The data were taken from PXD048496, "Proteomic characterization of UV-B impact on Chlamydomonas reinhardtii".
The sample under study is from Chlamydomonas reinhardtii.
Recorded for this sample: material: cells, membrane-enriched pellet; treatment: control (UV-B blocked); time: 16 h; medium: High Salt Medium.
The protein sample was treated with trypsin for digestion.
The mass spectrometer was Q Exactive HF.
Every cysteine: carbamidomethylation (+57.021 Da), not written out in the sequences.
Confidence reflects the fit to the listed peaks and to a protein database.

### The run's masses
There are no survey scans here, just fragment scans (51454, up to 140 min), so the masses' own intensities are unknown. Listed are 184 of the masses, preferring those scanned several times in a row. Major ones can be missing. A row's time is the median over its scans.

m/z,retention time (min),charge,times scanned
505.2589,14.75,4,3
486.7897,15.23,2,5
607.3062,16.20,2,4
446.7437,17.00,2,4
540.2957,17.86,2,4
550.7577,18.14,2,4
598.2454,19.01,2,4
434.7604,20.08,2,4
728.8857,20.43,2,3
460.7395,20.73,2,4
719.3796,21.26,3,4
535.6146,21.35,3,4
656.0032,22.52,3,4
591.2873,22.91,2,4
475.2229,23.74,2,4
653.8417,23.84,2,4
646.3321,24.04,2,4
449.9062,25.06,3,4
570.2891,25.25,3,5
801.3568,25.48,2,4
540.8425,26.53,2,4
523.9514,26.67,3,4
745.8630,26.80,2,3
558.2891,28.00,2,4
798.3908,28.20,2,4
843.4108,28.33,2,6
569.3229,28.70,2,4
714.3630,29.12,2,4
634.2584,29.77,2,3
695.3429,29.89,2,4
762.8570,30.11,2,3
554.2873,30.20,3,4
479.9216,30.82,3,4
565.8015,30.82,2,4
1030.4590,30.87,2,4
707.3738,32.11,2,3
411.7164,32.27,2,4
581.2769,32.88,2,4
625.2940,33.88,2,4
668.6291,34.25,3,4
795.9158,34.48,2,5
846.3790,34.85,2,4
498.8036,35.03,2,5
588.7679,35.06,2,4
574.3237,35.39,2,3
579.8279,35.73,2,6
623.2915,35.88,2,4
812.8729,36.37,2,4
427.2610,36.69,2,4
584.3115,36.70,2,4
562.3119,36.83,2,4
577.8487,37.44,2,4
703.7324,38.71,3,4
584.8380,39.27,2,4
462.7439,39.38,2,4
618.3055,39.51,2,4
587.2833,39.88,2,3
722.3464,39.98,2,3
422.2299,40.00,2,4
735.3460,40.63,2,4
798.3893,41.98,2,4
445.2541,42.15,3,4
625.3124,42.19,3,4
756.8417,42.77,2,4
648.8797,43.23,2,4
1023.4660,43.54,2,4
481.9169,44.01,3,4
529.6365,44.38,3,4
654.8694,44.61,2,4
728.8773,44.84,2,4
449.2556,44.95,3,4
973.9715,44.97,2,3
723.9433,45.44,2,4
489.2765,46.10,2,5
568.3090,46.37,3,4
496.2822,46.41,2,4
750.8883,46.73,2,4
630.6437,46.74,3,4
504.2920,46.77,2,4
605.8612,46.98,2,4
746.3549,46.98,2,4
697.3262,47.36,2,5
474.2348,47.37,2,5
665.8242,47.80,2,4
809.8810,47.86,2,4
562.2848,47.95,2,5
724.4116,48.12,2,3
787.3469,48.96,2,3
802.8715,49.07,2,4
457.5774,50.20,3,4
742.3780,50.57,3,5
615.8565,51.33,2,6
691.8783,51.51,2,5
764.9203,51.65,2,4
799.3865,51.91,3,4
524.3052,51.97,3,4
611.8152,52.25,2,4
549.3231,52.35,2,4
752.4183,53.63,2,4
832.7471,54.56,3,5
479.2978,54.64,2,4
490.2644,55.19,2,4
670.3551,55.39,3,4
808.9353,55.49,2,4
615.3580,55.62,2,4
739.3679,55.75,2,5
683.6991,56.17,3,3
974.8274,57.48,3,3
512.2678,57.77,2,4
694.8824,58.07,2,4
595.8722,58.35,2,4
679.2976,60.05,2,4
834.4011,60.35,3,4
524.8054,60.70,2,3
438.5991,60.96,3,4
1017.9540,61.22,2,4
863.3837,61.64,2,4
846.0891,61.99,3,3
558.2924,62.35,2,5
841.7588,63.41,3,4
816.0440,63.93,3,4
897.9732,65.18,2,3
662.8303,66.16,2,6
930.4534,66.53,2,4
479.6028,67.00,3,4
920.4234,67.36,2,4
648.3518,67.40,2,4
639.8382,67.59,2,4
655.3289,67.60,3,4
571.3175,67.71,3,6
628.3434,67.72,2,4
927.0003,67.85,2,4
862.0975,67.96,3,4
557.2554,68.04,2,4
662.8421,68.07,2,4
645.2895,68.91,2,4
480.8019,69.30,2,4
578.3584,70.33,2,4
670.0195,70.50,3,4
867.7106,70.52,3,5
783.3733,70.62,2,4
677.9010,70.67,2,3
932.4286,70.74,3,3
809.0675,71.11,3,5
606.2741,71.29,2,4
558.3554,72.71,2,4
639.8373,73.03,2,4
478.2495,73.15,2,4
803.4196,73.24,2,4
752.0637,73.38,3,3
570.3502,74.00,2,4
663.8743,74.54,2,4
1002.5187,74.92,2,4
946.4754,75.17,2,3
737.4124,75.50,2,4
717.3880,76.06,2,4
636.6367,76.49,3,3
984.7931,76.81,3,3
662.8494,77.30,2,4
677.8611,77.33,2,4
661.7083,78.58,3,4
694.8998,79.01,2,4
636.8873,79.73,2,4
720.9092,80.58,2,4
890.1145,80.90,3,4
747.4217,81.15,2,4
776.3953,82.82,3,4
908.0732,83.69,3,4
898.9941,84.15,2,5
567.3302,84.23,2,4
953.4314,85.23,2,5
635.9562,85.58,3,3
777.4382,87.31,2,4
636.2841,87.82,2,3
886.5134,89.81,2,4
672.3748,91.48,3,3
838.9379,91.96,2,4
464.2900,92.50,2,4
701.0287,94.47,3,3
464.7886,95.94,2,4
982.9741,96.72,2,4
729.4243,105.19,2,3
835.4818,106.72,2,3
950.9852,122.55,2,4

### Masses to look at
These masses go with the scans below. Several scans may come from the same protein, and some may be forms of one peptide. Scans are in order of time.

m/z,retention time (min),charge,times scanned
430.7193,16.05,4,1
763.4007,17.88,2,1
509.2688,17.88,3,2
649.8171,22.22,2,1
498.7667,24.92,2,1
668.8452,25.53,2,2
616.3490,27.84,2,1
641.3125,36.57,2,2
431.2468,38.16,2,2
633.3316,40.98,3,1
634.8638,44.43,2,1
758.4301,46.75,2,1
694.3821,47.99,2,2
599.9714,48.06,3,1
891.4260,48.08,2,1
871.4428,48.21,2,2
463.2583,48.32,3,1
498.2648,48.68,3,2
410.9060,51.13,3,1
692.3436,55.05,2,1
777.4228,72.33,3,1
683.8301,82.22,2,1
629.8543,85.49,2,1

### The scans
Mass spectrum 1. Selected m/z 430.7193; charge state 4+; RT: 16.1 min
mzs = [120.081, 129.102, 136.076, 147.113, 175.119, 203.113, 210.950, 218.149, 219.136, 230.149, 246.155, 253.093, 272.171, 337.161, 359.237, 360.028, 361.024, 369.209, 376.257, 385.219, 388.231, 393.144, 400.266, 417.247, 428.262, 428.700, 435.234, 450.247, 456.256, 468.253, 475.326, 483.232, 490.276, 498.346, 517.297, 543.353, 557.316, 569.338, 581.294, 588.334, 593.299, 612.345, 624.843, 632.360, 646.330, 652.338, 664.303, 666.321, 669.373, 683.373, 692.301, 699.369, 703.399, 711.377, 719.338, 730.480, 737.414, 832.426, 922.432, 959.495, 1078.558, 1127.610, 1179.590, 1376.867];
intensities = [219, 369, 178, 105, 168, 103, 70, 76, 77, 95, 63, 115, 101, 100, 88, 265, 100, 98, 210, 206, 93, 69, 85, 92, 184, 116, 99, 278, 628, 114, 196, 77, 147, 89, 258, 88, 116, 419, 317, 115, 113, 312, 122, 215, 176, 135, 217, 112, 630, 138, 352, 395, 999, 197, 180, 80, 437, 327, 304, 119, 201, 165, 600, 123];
Putative peptide: GDASHLATTEFDVTKK
Estimated probability: 70%
Protein: Uncharacterized protein (CHLRE_10g417700v5, A8ID84), if the peptide is right
Explained peaks: 120.081: Imm-F, 129.102: y1-H2O+, 147.113: y1+, 369.209: y6++, 376.257: y3+, 475.326: y4+, 737.414: y6+

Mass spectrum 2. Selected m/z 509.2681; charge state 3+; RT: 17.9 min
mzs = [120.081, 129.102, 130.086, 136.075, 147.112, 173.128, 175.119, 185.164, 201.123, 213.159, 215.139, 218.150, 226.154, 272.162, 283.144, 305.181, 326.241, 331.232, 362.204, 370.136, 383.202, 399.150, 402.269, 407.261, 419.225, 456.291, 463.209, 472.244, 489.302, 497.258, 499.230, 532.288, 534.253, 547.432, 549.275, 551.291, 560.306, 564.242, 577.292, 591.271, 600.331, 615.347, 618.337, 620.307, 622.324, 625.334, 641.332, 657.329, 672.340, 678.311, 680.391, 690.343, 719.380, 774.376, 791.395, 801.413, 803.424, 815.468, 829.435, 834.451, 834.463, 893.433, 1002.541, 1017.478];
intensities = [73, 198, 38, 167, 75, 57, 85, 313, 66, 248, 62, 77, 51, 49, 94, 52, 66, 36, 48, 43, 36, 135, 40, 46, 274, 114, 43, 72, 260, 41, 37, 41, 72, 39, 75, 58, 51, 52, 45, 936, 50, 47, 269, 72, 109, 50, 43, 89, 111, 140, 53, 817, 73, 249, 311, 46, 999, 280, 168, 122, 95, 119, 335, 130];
Putative peptide: VKELYGM(ox)AESALAK
Estimated probability: 99%
Protein: Uncharacterized protein (CHLRE_12g549350v5, A0A2K3D6A0)
Explained peaks: 129.102: y1-H2O+, 130.086: y1-NH3+, 136.075: Imm-Y, 147.112: y1+, 201.123: y2-NH3+, 218.150: y2+, 331.232: y3+, 402.269: y4+, 489.302: y5+, 600.331: y6-H2O+, 615.347: b5-H2O+, 618.337: y6+, 690.343: b13++, 829.435: y9-CH4SO+, 893.433: y9+

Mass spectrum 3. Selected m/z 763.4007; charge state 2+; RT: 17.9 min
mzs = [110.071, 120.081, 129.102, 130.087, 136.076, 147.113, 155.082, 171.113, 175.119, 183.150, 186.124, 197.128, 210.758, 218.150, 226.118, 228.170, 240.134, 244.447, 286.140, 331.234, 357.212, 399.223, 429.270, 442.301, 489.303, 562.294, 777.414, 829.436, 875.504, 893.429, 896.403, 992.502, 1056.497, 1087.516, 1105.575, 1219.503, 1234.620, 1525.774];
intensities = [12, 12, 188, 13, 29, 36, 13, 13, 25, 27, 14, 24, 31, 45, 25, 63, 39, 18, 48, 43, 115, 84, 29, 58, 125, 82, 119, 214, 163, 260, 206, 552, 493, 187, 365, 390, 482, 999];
Same neutral mass as scan 2, at another charge and at about the same time. The peaks in common include scan 2's y1+, y2+, y3+, y5+ and y9+.
Putative peptide: VKELYGM(ox)AESALAK
Estimated probability: 99%
Protein: Uncharacterized protein (CHLRE_12g549350v5, A0A2K3D6A0)
Explained peaks: 129.102: y1-H2O+, 130.087: y1-NH3+, 136.076: Imm-Y, 147.113: y1+, 218.150: y2+, 228.170: b2+, 331.234: y3+, 357.212: b3+, 489.303: y5+, 829.436: y9-CH4SO+, 893.429: y9+, 992.502: y10-CH4SO+, 1056.497: y10+

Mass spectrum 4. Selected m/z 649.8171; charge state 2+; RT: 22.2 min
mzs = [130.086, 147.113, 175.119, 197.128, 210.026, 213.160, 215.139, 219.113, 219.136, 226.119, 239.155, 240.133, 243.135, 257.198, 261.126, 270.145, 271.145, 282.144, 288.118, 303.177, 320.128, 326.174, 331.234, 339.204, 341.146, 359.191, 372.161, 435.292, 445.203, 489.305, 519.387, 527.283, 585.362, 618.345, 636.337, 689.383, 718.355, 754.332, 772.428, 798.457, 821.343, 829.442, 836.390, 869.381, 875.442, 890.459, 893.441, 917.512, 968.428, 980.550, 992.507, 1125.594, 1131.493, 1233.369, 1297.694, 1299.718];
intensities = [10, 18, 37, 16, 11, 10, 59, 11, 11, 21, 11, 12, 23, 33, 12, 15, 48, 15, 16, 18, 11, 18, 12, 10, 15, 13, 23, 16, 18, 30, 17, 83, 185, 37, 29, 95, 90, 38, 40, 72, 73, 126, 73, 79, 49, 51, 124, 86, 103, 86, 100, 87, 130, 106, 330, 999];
Relative to scan 2, this peptide measures about 227.16 Da lighter. Recurring here: that scan's y1+, y3+, y5+, y6+ and y9+.
Putative peptide: ELYGM(ox)AESALAK
Estimated probability: 90%
Protein: Uncharacterized protein (CHLRE_12g549350v5, A0A2K3D6A0)
Explained peaks: 130.086: y1-NH3+, 147.113: y1+, 215.139: a2+, 243.135: b2+, 331.234: y3+, 445.203: b4-H2O+, 489.305: y5+, 618.345: y6+, 689.383: y7+, 829.442: y9-CH4SO+, 893.441: y9+, 992.507: y10-CH4SO+

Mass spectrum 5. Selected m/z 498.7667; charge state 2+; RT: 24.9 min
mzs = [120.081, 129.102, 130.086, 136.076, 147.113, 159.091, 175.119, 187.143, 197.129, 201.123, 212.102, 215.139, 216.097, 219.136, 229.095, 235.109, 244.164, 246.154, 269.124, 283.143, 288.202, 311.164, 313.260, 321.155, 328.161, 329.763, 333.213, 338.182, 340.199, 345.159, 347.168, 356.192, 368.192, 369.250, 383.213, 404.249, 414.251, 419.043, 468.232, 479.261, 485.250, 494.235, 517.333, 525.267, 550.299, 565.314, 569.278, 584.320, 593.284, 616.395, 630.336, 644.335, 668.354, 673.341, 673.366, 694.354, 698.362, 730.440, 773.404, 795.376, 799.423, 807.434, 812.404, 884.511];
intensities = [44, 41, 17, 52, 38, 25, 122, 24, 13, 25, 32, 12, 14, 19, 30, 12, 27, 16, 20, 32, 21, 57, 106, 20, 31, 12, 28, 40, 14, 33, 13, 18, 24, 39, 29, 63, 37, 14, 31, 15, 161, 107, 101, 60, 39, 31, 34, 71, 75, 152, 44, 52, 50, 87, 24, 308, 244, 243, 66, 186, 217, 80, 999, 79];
Putative peptide: AINNVFYR
Estimated probability: 99%
Protein: Serine/threonine protein phosphatase 2A regulatory subunit (CHLRE_13g567800v5, A8HS05)
Explained peaks: 120.081: Imm-F, 136.076: Imm-Y, 175.119: y1+, 229.095: internal-NN, 321.155: y2-NH3+, 328.161: internal-NNV, 338.182: y2+, 485.250: y3+, 584.320: y4+, 698.362: y5+, 795.376: y6-NH3+, 812.404: y6+
Probable co-eluting peptide: LGPNVIASVK [z=2] - 147.113: y1+, 333.213: y3+, 404.249: y4+, 517.333: y5+, 730.440: y7+

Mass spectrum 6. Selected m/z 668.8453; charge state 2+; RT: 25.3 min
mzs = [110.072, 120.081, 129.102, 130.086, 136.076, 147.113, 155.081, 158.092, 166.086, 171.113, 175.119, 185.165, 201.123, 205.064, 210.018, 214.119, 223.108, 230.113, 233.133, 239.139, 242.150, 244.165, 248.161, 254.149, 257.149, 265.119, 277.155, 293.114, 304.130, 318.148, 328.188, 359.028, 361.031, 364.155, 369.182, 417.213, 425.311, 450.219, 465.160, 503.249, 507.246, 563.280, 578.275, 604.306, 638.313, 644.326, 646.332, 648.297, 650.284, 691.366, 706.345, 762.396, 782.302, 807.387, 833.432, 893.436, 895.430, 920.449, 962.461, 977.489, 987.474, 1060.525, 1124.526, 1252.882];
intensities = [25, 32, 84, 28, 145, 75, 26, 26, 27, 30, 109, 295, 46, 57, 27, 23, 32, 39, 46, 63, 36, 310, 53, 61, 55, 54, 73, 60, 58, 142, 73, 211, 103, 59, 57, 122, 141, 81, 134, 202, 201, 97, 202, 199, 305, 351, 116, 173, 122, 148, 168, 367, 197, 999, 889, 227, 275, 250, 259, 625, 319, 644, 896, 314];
Putative peptide: IVM(ox)GLYGEDVPK
Estimated probability: 99%
Protein: Peptidyl-prolyl cis-trans isomerase (CHLRE_12g544150v5, A8IY43)
Explained peaks: 129.102: y1-H2O+, 130.086: y1-NH3+, 136.076: Imm-Y, 147.113: y1+, 185.165: a2+, 244.165: y2+, 304.130: internal-VM(ox)G, 318.148: internal-M(ox)GL, 417.213: b4+, 465.160: internal-YGED, 644.326: y6+, 807.387: y7+, 977.489: y9+, 1060.525: y10-CH4SO+, 1124.526: y10+
Probable co-eluting peptide: VLYEAALAGSDTK [z=2] - 248.161: y2+, 450.219: y4+, 578.275: y6+, 762.396: y8+, 833.432: y9+

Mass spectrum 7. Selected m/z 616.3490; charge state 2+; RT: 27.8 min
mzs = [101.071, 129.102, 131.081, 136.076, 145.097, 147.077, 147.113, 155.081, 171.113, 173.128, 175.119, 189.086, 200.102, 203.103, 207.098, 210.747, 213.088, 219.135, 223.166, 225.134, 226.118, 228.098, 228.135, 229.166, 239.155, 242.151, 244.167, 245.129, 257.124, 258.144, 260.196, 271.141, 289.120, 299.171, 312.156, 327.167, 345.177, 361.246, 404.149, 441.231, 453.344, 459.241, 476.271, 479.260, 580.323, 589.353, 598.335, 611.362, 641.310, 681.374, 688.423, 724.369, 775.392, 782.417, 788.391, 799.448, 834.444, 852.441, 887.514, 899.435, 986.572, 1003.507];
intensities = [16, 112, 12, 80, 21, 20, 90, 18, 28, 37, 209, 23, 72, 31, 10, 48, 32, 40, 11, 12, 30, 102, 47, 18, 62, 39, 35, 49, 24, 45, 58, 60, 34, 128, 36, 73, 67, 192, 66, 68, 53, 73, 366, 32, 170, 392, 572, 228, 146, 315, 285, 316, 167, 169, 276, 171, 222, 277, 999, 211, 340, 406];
Putative peptide: ASSVAQVLN(deam)TLK
Estimated probability: 99%
Protein: ATP synthase subunit alpha, chloroplastic (atpA, P26526)
Explained peaks: 101.071: Imm-Q, 129.102: y1-H2O+, 131.081: a2+, 147.113: y1+, 228.098: b3-H2O+, 258.144: internal-SVA, 260.196: y2+, 299.171: internal-VAQ, 327.167: b4-H2O+, 345.177: b4+, 361.246: y3+, 459.241: y4-NH3+, 476.271: y4+, 589.353: y5+, 688.423: y6+, 799.448: y7-NH3+, 887.514: y8+

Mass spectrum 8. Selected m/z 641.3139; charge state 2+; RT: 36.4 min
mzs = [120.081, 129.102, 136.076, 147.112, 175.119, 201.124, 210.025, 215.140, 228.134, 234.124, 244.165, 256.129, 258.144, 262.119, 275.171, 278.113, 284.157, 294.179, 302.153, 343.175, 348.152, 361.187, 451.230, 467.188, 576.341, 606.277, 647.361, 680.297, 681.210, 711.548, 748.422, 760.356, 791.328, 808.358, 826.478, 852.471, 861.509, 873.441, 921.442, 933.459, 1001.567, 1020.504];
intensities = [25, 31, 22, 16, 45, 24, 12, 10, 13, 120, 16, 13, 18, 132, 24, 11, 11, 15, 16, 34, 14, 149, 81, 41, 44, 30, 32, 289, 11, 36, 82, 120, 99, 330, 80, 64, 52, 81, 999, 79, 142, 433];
Putative peptide: NFVIQGGDFER
Estimated probability: 99%
Protein: Peptidyl-prolyl cis-trans isomerase (CHLRE_12g544150v5, A8IY43)
Explained peaks: 120.081: Imm-F, 175.119: y1+, 234.124: a2+, 262.119: b2+, 343.175: b3-H2O+, 361.187: b3+, 451.230: y3+, 680.297: y6+, 791.328: y7-NH3+, 808.358: y7+, 921.442: y8+, 1020.504: y9+

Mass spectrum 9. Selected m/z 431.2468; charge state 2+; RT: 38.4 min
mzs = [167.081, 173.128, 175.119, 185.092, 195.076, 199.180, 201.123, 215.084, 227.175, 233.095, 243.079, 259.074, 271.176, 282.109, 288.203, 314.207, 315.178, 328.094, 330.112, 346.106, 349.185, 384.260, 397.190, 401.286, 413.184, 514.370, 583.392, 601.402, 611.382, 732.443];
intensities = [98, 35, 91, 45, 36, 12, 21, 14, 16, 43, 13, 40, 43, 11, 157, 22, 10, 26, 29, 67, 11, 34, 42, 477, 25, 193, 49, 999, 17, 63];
Putative peptide: EMSLLLR
Estimated probability: 99%
Protein: ATP synthase subunit alpha, chloroplastic (atpA, P26526)
Explained peaks: 173.128: internal-SL-CO, 175.119: y1+, 199.180: internal-LL-CO, 201.123: internal-SL, 227.175: internal-LL, 233.095: a2+, 243.079: b2-H2O+, 271.176: y2-NH3+, 288.203: y2+, 314.207: internal-SLL, 330.112: b3-H2O+, 384.260: y3-NH3+, 401.286: y3+, 514.370: y4+, 583.392: y5-H2O+, 601.402: y5+, 732.443: y6+

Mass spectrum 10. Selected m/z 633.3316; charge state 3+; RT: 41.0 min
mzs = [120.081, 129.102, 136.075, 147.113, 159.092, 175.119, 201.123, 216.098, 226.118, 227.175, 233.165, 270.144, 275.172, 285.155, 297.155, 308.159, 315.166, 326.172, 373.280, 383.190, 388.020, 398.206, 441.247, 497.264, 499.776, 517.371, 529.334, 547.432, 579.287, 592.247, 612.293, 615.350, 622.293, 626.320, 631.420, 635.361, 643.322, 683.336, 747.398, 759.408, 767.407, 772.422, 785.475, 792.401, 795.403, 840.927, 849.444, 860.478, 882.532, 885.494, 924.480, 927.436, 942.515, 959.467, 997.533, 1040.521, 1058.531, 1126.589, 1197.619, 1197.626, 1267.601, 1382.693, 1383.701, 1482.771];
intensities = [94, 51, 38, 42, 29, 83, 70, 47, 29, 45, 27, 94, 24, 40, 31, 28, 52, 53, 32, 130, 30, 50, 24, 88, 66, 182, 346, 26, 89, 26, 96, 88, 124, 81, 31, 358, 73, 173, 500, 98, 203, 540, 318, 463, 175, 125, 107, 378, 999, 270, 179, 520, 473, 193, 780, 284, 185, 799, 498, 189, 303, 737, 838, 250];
Putative peptide: SLNTVWAEHLSEEVKR
Estimated probability: 99%
Protein: Uncharacterized protein (CHLRE_10g417700v5, A8ID84)
Explained peaks: 159.092: Imm-W, 175.119: y1+, 201.123: b2+, 297.155: b3-H2O+, 315.166: b3+, 398.206: b4-H2O+, 747.398: y6+, 792.401: y13++, 840.927: y14-NH3++, 849.444: y14++, 860.478: y7+, 997.533: y8+, 1126.589: y9+, 1197.619: y10+, 1383.701: y11+, 1482.771: y12+

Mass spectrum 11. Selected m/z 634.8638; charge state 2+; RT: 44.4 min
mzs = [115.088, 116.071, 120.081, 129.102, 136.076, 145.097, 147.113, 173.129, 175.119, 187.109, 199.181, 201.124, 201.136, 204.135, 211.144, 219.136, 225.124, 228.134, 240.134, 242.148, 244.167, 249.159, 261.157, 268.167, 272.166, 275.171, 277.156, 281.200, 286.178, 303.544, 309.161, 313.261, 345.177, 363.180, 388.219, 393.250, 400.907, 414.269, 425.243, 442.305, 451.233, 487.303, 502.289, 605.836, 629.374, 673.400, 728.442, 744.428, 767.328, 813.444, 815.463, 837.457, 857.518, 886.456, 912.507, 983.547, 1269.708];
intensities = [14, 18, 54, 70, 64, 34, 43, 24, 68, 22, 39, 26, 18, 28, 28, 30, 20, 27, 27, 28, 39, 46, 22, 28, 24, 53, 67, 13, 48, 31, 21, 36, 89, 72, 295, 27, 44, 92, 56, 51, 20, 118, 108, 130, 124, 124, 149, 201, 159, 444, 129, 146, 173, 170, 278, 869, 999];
Putative peptide: TAIAVD(-h2o)TILNQK
Estimated probability: 70%
Other contenders: TAIAVDT(-h2o)ILNQK (15%)
Too few site-determining ions to place the modification firmly.
Protein: ATP synthase subunit alpha, chloroplastic (atpA, P26526)
Explained peaks (best match): 129.102: y1-H2O+, 145.097: a2+, 147.113: y1+, 268.167: b3-H2O+, 275.171: y2+, 286.178: b3+, 502.289: y4+, 813.444: y7+, 912.507: y8+, 983.547: y9+

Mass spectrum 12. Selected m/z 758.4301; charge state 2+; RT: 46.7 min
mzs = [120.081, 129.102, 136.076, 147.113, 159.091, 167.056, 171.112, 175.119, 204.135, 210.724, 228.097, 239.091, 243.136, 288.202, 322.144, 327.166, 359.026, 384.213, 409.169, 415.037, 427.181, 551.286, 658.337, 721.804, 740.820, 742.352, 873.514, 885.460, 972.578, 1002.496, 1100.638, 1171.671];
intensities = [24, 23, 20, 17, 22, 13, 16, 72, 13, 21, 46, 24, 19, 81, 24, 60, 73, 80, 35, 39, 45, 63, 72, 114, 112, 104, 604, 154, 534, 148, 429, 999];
Against scan 7, the neutral mass is about 284.16 Da heavier. Moved by the same mass: scan 7's y5+ to 873.514 (y7+ here), y6+ to 972.578 (y8+ here), y8+ to 1171.671 (y10+ here).
Putative peptide: ASSVAQVLNTLKER
Estimated probability: 90%
Protein: ATP synthase subunit alpha, chloroplastic (atpA, P26526)
Explained peaks: 171.112: internal-VA, 175.119: y1+, 228.097: b3-H2O+, 327.166: b4-H2O+, 873.514: y7+, 972.578: y8+, 1100.638: y9+, 1171.671: y10+

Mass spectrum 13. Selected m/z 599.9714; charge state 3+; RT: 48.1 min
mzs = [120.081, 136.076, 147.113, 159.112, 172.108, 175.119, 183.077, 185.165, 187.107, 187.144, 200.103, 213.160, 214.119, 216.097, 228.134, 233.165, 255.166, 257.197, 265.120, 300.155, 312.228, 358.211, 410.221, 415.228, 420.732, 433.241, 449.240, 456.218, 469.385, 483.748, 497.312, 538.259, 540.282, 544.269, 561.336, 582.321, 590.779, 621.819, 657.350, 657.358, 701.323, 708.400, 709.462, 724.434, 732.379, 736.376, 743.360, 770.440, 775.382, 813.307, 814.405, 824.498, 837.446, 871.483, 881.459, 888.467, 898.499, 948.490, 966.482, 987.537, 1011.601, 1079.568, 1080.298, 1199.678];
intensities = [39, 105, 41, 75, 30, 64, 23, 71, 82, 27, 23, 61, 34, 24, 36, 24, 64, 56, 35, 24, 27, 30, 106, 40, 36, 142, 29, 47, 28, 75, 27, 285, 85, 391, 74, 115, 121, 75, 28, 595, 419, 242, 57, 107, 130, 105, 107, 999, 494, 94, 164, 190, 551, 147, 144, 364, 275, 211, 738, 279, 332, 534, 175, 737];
Putative peptide: QAINEYLEEFKSQAK
Estimated probability: 99%
Protein: ATP synthase subunit alpha, chloroplastic (atpA, P26526)
Explained peaks: 120.081: Imm-F, 136.076: Imm-Y, 147.113: y1+, 172.108: a2+, 183.077: b2-NH3+, 200.103: b2+, 410.221: y7-H2O++, 415.228: y4-H2O+, 433.241: y4+, 483.748: y8++, 538.259: b5-H2O+, 540.282: y9++, 561.336: y5+, 621.819: y10++, 701.323: b6-H2O+, 708.400: y6+, 743.360: y12++, 814.405: b7-H2O+, 837.446: y7+, 948.490: y8-H2O+, 966.482: y8+, 1079.568: y9+

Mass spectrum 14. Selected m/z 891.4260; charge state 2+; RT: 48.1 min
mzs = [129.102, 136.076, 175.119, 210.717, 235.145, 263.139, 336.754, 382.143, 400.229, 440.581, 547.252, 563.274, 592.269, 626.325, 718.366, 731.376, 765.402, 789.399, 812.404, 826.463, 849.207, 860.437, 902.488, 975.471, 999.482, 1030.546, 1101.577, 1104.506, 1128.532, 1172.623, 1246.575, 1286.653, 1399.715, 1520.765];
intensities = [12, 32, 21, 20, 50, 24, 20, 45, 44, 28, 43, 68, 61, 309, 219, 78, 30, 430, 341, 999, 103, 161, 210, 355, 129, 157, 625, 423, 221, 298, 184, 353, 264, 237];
Putative peptide: YVSAGSIEYWPEPQR
Estimated probability: 99%
Protein: MPBQ/MSBQ methyltransferase (VTE3, Q6VPQ2)
Explained peaks: 136.076: Imm-Y, 175.119: y1+, 235.145: a2+, 263.139: b2+, 400.229: y3+, 547.252: b6-H2O+, 626.325: y5+, 812.404: y6+, 975.471: y7+, 1104.506: y8+
Probable co-eluting peptide: YAM(ox)LNAAQIAGVNCLR [z=2] - 382.143: b3+, 718.366: y6+, 789.399: y7+, 902.488: y8+, 1030.546: y9+, 1101.577: y10+, 1172.623: y11+

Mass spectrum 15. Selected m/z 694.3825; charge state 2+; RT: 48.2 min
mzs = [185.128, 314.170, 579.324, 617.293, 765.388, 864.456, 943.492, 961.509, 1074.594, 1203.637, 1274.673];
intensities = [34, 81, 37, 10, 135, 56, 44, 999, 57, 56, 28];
Putative peptide: IAEIPVGEAYLGR
Estimated probability: 99%
Protein: ATP synthase subunit alpha, chloroplastic (atpA, P26526)
Explained peaks: 185.128: b2+, 314.170: b3+, 579.324: y5+, 617.293: internal-PVGEAY, 765.388: y7+, 864.456: y8+, 943.492: y9-H2O+, 961.509: y9+, 1074.594: y10+, 1203.637: y11+, 1274.673: y12+

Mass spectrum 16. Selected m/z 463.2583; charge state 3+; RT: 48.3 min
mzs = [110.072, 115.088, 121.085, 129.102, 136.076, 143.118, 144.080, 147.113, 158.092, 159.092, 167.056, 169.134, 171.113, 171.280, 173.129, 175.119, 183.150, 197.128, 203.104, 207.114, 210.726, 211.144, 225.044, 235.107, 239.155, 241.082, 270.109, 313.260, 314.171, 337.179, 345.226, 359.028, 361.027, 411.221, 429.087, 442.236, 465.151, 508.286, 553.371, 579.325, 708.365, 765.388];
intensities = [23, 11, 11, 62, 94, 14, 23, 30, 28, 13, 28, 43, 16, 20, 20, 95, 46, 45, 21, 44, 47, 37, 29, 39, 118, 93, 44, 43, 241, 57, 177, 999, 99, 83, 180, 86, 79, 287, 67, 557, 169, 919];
Same neutral mass as scan 15, in a different charge state and at about the same time. The peaks in common include that scan's b3+, y5+ and y7+.
Putative peptide: IAEIPVGEAYLGR
Estimated probability: 99%
Protein: ATP synthase subunit alpha, chloroplastic (atpA, P26526)
Explained peaks: 136.076: Imm-Y, 143.118: internal-LG-CO, 158.092: y1-NH3+, 169.134: internal-PV-CO, 171.113: internal-LG, 175.119: y1+, 183.150: internal-IP-CO, 197.128: internal-PV, 207.114: internal-AY-CO, 211.144: internal-IP, 235.107: internal-AY, 314.171: b3+, 345.226: y3+, 411.221: internal-AEIP, 508.286: y4+, 579.325: y5+, 708.365: y6+, 765.388: y7+

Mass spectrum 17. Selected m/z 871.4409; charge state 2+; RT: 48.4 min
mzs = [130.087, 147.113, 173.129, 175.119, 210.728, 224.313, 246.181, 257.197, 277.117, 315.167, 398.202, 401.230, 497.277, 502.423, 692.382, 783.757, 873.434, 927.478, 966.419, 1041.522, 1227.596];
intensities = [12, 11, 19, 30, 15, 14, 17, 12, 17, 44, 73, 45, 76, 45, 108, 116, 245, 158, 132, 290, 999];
Against scan 10, this peptide measures about 156.11 Da lighter. Shared peaks include that scan's b3+. Moved by the same mass: scan 10's y10+ to 1041.522 (y9+ here), y11+ to 1227.596 (y10+ here).
Putative peptide: SLNTVWAEHLSEEVK
Estimated probability: 90%
Protein: Uncharacterized protein (CHLRE_10g417700v5, A8ID84)
Explained peaks: 130.087: y1-NH3+, 147.113: y1+, 173.129: a2+, 246.181: y2+, 315.167: b3+, 398.202: b4-H2O+, 497.277: b5-H2O+, 1041.522: y9+, 1227.596: y10+

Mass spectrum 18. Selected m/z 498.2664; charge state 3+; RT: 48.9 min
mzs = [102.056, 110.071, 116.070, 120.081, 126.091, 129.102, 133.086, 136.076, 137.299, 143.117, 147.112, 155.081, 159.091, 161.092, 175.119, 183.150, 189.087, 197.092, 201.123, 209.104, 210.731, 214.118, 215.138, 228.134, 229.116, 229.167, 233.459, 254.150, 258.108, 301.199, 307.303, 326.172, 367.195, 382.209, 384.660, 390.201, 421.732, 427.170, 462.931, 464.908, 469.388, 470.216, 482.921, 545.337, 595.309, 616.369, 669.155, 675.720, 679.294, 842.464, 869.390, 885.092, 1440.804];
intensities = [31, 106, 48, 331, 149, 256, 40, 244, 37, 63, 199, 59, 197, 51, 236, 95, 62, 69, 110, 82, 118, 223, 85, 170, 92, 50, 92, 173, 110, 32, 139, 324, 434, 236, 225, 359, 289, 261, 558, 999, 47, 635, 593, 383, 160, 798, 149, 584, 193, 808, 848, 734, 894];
Putative peptide: STLTFTPEAEGLVK
Estimated probability: 90%
Protein: ATP synthase subunit alpha, chloroplastic (atpA, P26526)
Explained peaks: 102.056: Imm-E, 120.081: Imm-F, 129.102: y1-H2O+, 147.112: y1+, 161.092: a2+, 189.087: b2+, 258.108: internal-AEG, 421.732: y8++, 545.337: y5+, 616.369: y6+, 842.464: y8+

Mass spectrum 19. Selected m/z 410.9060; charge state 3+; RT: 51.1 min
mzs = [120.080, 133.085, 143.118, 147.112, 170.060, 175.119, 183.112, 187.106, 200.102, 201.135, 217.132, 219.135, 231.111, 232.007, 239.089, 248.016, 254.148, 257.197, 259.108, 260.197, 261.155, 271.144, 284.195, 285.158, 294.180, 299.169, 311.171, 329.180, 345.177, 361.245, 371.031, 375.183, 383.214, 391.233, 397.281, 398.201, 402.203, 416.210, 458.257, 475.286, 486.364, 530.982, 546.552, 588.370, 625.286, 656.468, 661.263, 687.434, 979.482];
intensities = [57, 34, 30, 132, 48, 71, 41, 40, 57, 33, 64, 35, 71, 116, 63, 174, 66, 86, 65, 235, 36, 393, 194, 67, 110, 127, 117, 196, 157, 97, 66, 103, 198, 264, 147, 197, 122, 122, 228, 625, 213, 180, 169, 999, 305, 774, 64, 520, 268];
Against scan 7, this peptide measures about 0.99 Da lighter. Shared peaks include scan 7's b4+, y1+, y2+ and y3+. Moved by the same mass: that scan's y4+ to 475.286, y5+ to 588.370, y6+ to 687.434.
Putative peptide: ASSVAQVLNTLK
Estimated probability: 99%
Protein: ATP synthase subunit alpha, chloroplastic (atpA, P26526)
Explained peaks: 147.112: y1+, 260.197: y2+, 299.169: internal-VAQ, 311.171: internal-LNT-H2O, 329.180: internal-LNT, 345.177: b4+, 361.245: y3+, 398.201: b5-H2O+, 416.210: b5+, 458.257: y4-NH3+, 475.286: y4+, 588.370: y5+, 687.434: y6+

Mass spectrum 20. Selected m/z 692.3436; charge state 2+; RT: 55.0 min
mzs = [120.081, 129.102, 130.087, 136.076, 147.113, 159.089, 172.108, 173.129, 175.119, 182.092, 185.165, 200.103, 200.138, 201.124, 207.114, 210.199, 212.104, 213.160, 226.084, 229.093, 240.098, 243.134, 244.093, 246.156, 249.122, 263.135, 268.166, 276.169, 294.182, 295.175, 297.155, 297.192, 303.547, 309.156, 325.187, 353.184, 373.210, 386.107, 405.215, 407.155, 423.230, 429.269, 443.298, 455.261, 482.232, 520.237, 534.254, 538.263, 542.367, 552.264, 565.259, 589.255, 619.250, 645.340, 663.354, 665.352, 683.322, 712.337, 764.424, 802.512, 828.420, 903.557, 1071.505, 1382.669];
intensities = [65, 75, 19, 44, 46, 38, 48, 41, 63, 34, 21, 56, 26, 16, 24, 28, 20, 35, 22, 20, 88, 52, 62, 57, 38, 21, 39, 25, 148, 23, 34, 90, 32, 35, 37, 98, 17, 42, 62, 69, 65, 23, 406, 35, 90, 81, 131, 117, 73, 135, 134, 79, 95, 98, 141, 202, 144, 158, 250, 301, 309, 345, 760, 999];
Relative to scan 13, the neutral mass is about 414.22 Da lighter. The peaks in common include that scan's b2+ and y1+. Shifted by that mass: that scan's y6+ to 294.182 (y2+ here), y7+ to 423.230 (y3+ here), y8+ to 552.264 (y4+ here), y9+ to 665.352 (y5+ here).
Putative peptide: QAINEYLEEFK
Estimated probability: 99%
Protein: ATP synthase subunit alpha, chloroplastic (atpA, P26526)
Explained peaks: 120.081: Imm-F, 129.102: y1-H2O+, 130.087: y1-NH3+, 136.076: Imm-Y, 147.113: y1+, 172.108: a2+, 182.092: b2-H2O+, 200.103: b2+, 276.169: y2-H2O+, 294.182: y2+, 295.175: b3-H2O+, 405.215: y3-H2O+, 407.155: internal-NEY, 423.230: y3+, 534.254: y4-H2O+, 538.263: b5-H2O+, 552.264: y4+, 665.352: y5+, 828.420: y6+, 1071.505: y8+

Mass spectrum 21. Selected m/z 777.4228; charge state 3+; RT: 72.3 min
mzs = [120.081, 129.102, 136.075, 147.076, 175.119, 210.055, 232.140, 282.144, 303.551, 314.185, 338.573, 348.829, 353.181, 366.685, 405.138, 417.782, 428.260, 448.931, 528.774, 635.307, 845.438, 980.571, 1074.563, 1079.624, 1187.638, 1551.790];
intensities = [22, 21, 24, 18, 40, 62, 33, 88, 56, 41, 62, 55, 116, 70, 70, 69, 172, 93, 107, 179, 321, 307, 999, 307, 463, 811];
Putative peptide: RSVYEPLATGLVAVDAM(ox)IPVGR
Estimated probability: 90%
Protein: ATP synthase subunit alpha, chloroplastic (atpA, P26526)
Explained peaks: 136.075: Imm-Y, 175.119: y1+, 232.140: y2+, 314.185: y3-NH3+, 366.685: b6++, 428.260: y4+, 528.774: b10-H2O++, 635.307: b5+, 845.438: b7+, 1074.563: b10+, 1079.624: y11-CH4SO+, 1187.638: b11+

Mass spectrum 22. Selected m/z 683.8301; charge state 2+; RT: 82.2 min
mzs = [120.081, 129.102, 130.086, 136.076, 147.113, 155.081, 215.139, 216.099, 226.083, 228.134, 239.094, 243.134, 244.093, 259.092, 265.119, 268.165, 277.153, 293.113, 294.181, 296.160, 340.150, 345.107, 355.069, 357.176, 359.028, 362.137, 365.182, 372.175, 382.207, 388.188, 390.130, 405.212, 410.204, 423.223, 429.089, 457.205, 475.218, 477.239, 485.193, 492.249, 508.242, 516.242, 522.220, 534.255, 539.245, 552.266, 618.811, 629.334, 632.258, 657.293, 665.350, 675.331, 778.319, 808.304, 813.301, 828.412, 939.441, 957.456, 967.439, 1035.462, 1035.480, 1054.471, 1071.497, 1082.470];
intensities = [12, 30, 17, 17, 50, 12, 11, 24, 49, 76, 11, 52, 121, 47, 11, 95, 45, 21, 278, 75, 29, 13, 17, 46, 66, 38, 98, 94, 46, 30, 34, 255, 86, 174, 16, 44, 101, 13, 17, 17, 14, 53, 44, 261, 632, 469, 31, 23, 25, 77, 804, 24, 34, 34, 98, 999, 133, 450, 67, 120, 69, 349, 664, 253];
Against scan 20, the neutral mass is about 17.03 Da lighter. The peaks in common include scan 20's y1+, y2+, y3+, y4+, y5+, y6+ and y8+.
Putative peptide: (pyro)-QAINEYLEEFK
Estimated probability: 99%
Protein: ATP synthase subunit alpha, chloroplastic (atpA, P26526)
Explained peaks: 120.081: Imm-F, 129.102: y1-H2O+, 130.086: y1-NH3+, 136.076: Imm-Y, 147.113: y1+, 155.081: a2+, 215.139: internal-LE-CO, 216.099: internal-NE-CO, 226.083: internal-NE-H2O, 228.134: internal-IN, 243.134: internal-LE, 244.093: internal-NE, 259.092: internal-EE, 265.119: internal-EY-CO, 268.165: a3+, 277.153: y2-NH3+, 293.113: internal-EY, 294.181: y2+, 296.160: b3+, 357.176: internal-INE, 372.175: internal-LEE, 382.207: a4+, 405.212: y3-H2O+, 410.204: b4+, 423.223: y3+, 522.220: b5-NH3+, 534.255: y4-H2O+, 539.245: b5+, 552.266: y4+, 665.350: y5+, 828.412: y6+, 939.441: y7-H2O+, 957.456: y7+, 1054.471: y8-NH3+, 1071.497: y8+

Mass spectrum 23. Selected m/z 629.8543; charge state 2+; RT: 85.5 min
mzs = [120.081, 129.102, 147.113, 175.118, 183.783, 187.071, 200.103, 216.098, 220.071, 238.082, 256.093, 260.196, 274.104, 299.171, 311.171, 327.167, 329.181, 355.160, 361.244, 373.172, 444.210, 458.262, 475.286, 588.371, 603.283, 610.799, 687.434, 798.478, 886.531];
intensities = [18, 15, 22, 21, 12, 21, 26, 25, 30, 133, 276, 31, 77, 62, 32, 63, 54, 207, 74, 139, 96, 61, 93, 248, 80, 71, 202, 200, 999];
Relative to scan 19, the neutral mass is about 28.00 Da heavier. The peaks in common include that scan's y1+, y2+, y3+, y4+, y5+ and y6+. Moved by the same mass: that scan's b4+ to 373.172, b5+ to 444.210.
Putative peptide: (fo)-ASSVAQVLNTLK
Estimated probability: 90%
Protein: ATP synthase subunit alpha, chloroplastic (atpA, P26526)
Explained peaks: 129.102: y1-H2O+, 147.113: y1+, 187.071: b2+, 200.103: internal-AQ, 216.098: internal-NT, 256.093: b3-H2O+, 260.196: y2+, 274.104: b3+, 299.171: internal-VAQ, 311.171: internal-LNT-H2O, 329.181: internal-LNT, 355.160: b4-H2O+, 361.244: y3+, 373.172: b4+, 444.210: b5+, 458.262: y4-NH3+, 475.286: y4+, 588.371: y5+, 687.434: y6+, 798.478: y7-NH3+, 886.531: y8+

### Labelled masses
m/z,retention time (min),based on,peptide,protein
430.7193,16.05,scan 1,GDASHLATTEFDVTKK (uncertain),"Uncharacterized protein (A8ID84), if the peptide is right"
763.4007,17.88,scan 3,VKELYGM(ox)AESALAK,Uncharacterized protein (A0A2K3D6A0)
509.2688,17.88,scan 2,VKELYGM(ox)AESALAK,Uncharacterized protein (A0A2K3D6A0)
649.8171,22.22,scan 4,ELYGM(ox)AESALAK,Uncharacterized protein (A0A2K3D6A0)
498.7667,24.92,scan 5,AINNVFYR,Serine/threonine protein phosphatase 2A regulatory subunit (A8HS05)
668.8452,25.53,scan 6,IVM(ox)GLYGEDVPK,Peptidyl-prolyl cis-trans isomerase (A8IY43)
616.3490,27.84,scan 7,ASSVAQVLN(deam)TLK,atpA
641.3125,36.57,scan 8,NFVIQGGDFER,Peptidyl-prolyl cis-trans isomerase (A8IY43)
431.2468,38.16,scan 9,EMSLLLR,atpA
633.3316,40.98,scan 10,SLNTVWAEHLSEEVKR,Uncharacterized protein (A8ID84)
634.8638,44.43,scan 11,TAIAVD(-h2o)TILNQK (site uncertain),atpA
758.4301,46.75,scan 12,ASSVAQVLNTLKER,atpA
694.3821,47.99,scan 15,IAEIPVGEAYLGR,atpA
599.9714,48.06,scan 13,QAINEYLEEFKSQAK,atpA
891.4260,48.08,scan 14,YVSAGSIEYWPEPQR,VTE3
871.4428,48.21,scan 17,SLNTVWAEHLSEEVK,Uncharacterized protein (A8ID84)
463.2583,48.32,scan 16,IAEIPVGEAYLGR,atpA
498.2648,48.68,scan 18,STLTFTPEAEGLVK,atpA
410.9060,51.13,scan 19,ASSVAQVLNTLK,atpA
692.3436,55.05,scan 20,QAINEYLEEFK,atpA
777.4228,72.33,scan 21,RSVYEPLATGLVAVDAM(ox)IPVGR,atpA
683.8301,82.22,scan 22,(pyro)-QAINEYLEEFK,atpA
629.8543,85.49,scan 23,(fo)-ASSVAQVLNTLK,atpA

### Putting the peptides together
- Scans 2, 3 and 4: 2 peptides of Uncharacterized protein (CHLRE_12g549350v5, A0A2K3D6A0). These scans cover residues 272-285 of its 287 residues.
- Scans 6 and 8: 2 peptides of Peptidyl-prolyl cis-trans isomerase (CHLRE_12g544150v5, A8IY43). These scans cover residues 98-109 and 137-147 of its 243 residues.
- Scans 7, 9, 11, 12, 13, 15, 16, 18, 19, 20, 21, 22 and 23: 9 peptides of ATP synthase subunit alpha, chloroplastic (atpA, P26526). These scans cover residues 95-107, 141-162, 177-188, 203-216, 273-279 and 478-506 of its 508 residues.
- Scans 10 and 17: 2 peptides of Uncharacterized protein (CHLRE_10g417700v5, A8ID84). These scans cover residues 101-116 of its 386 residues. Scan 1 may belong here too.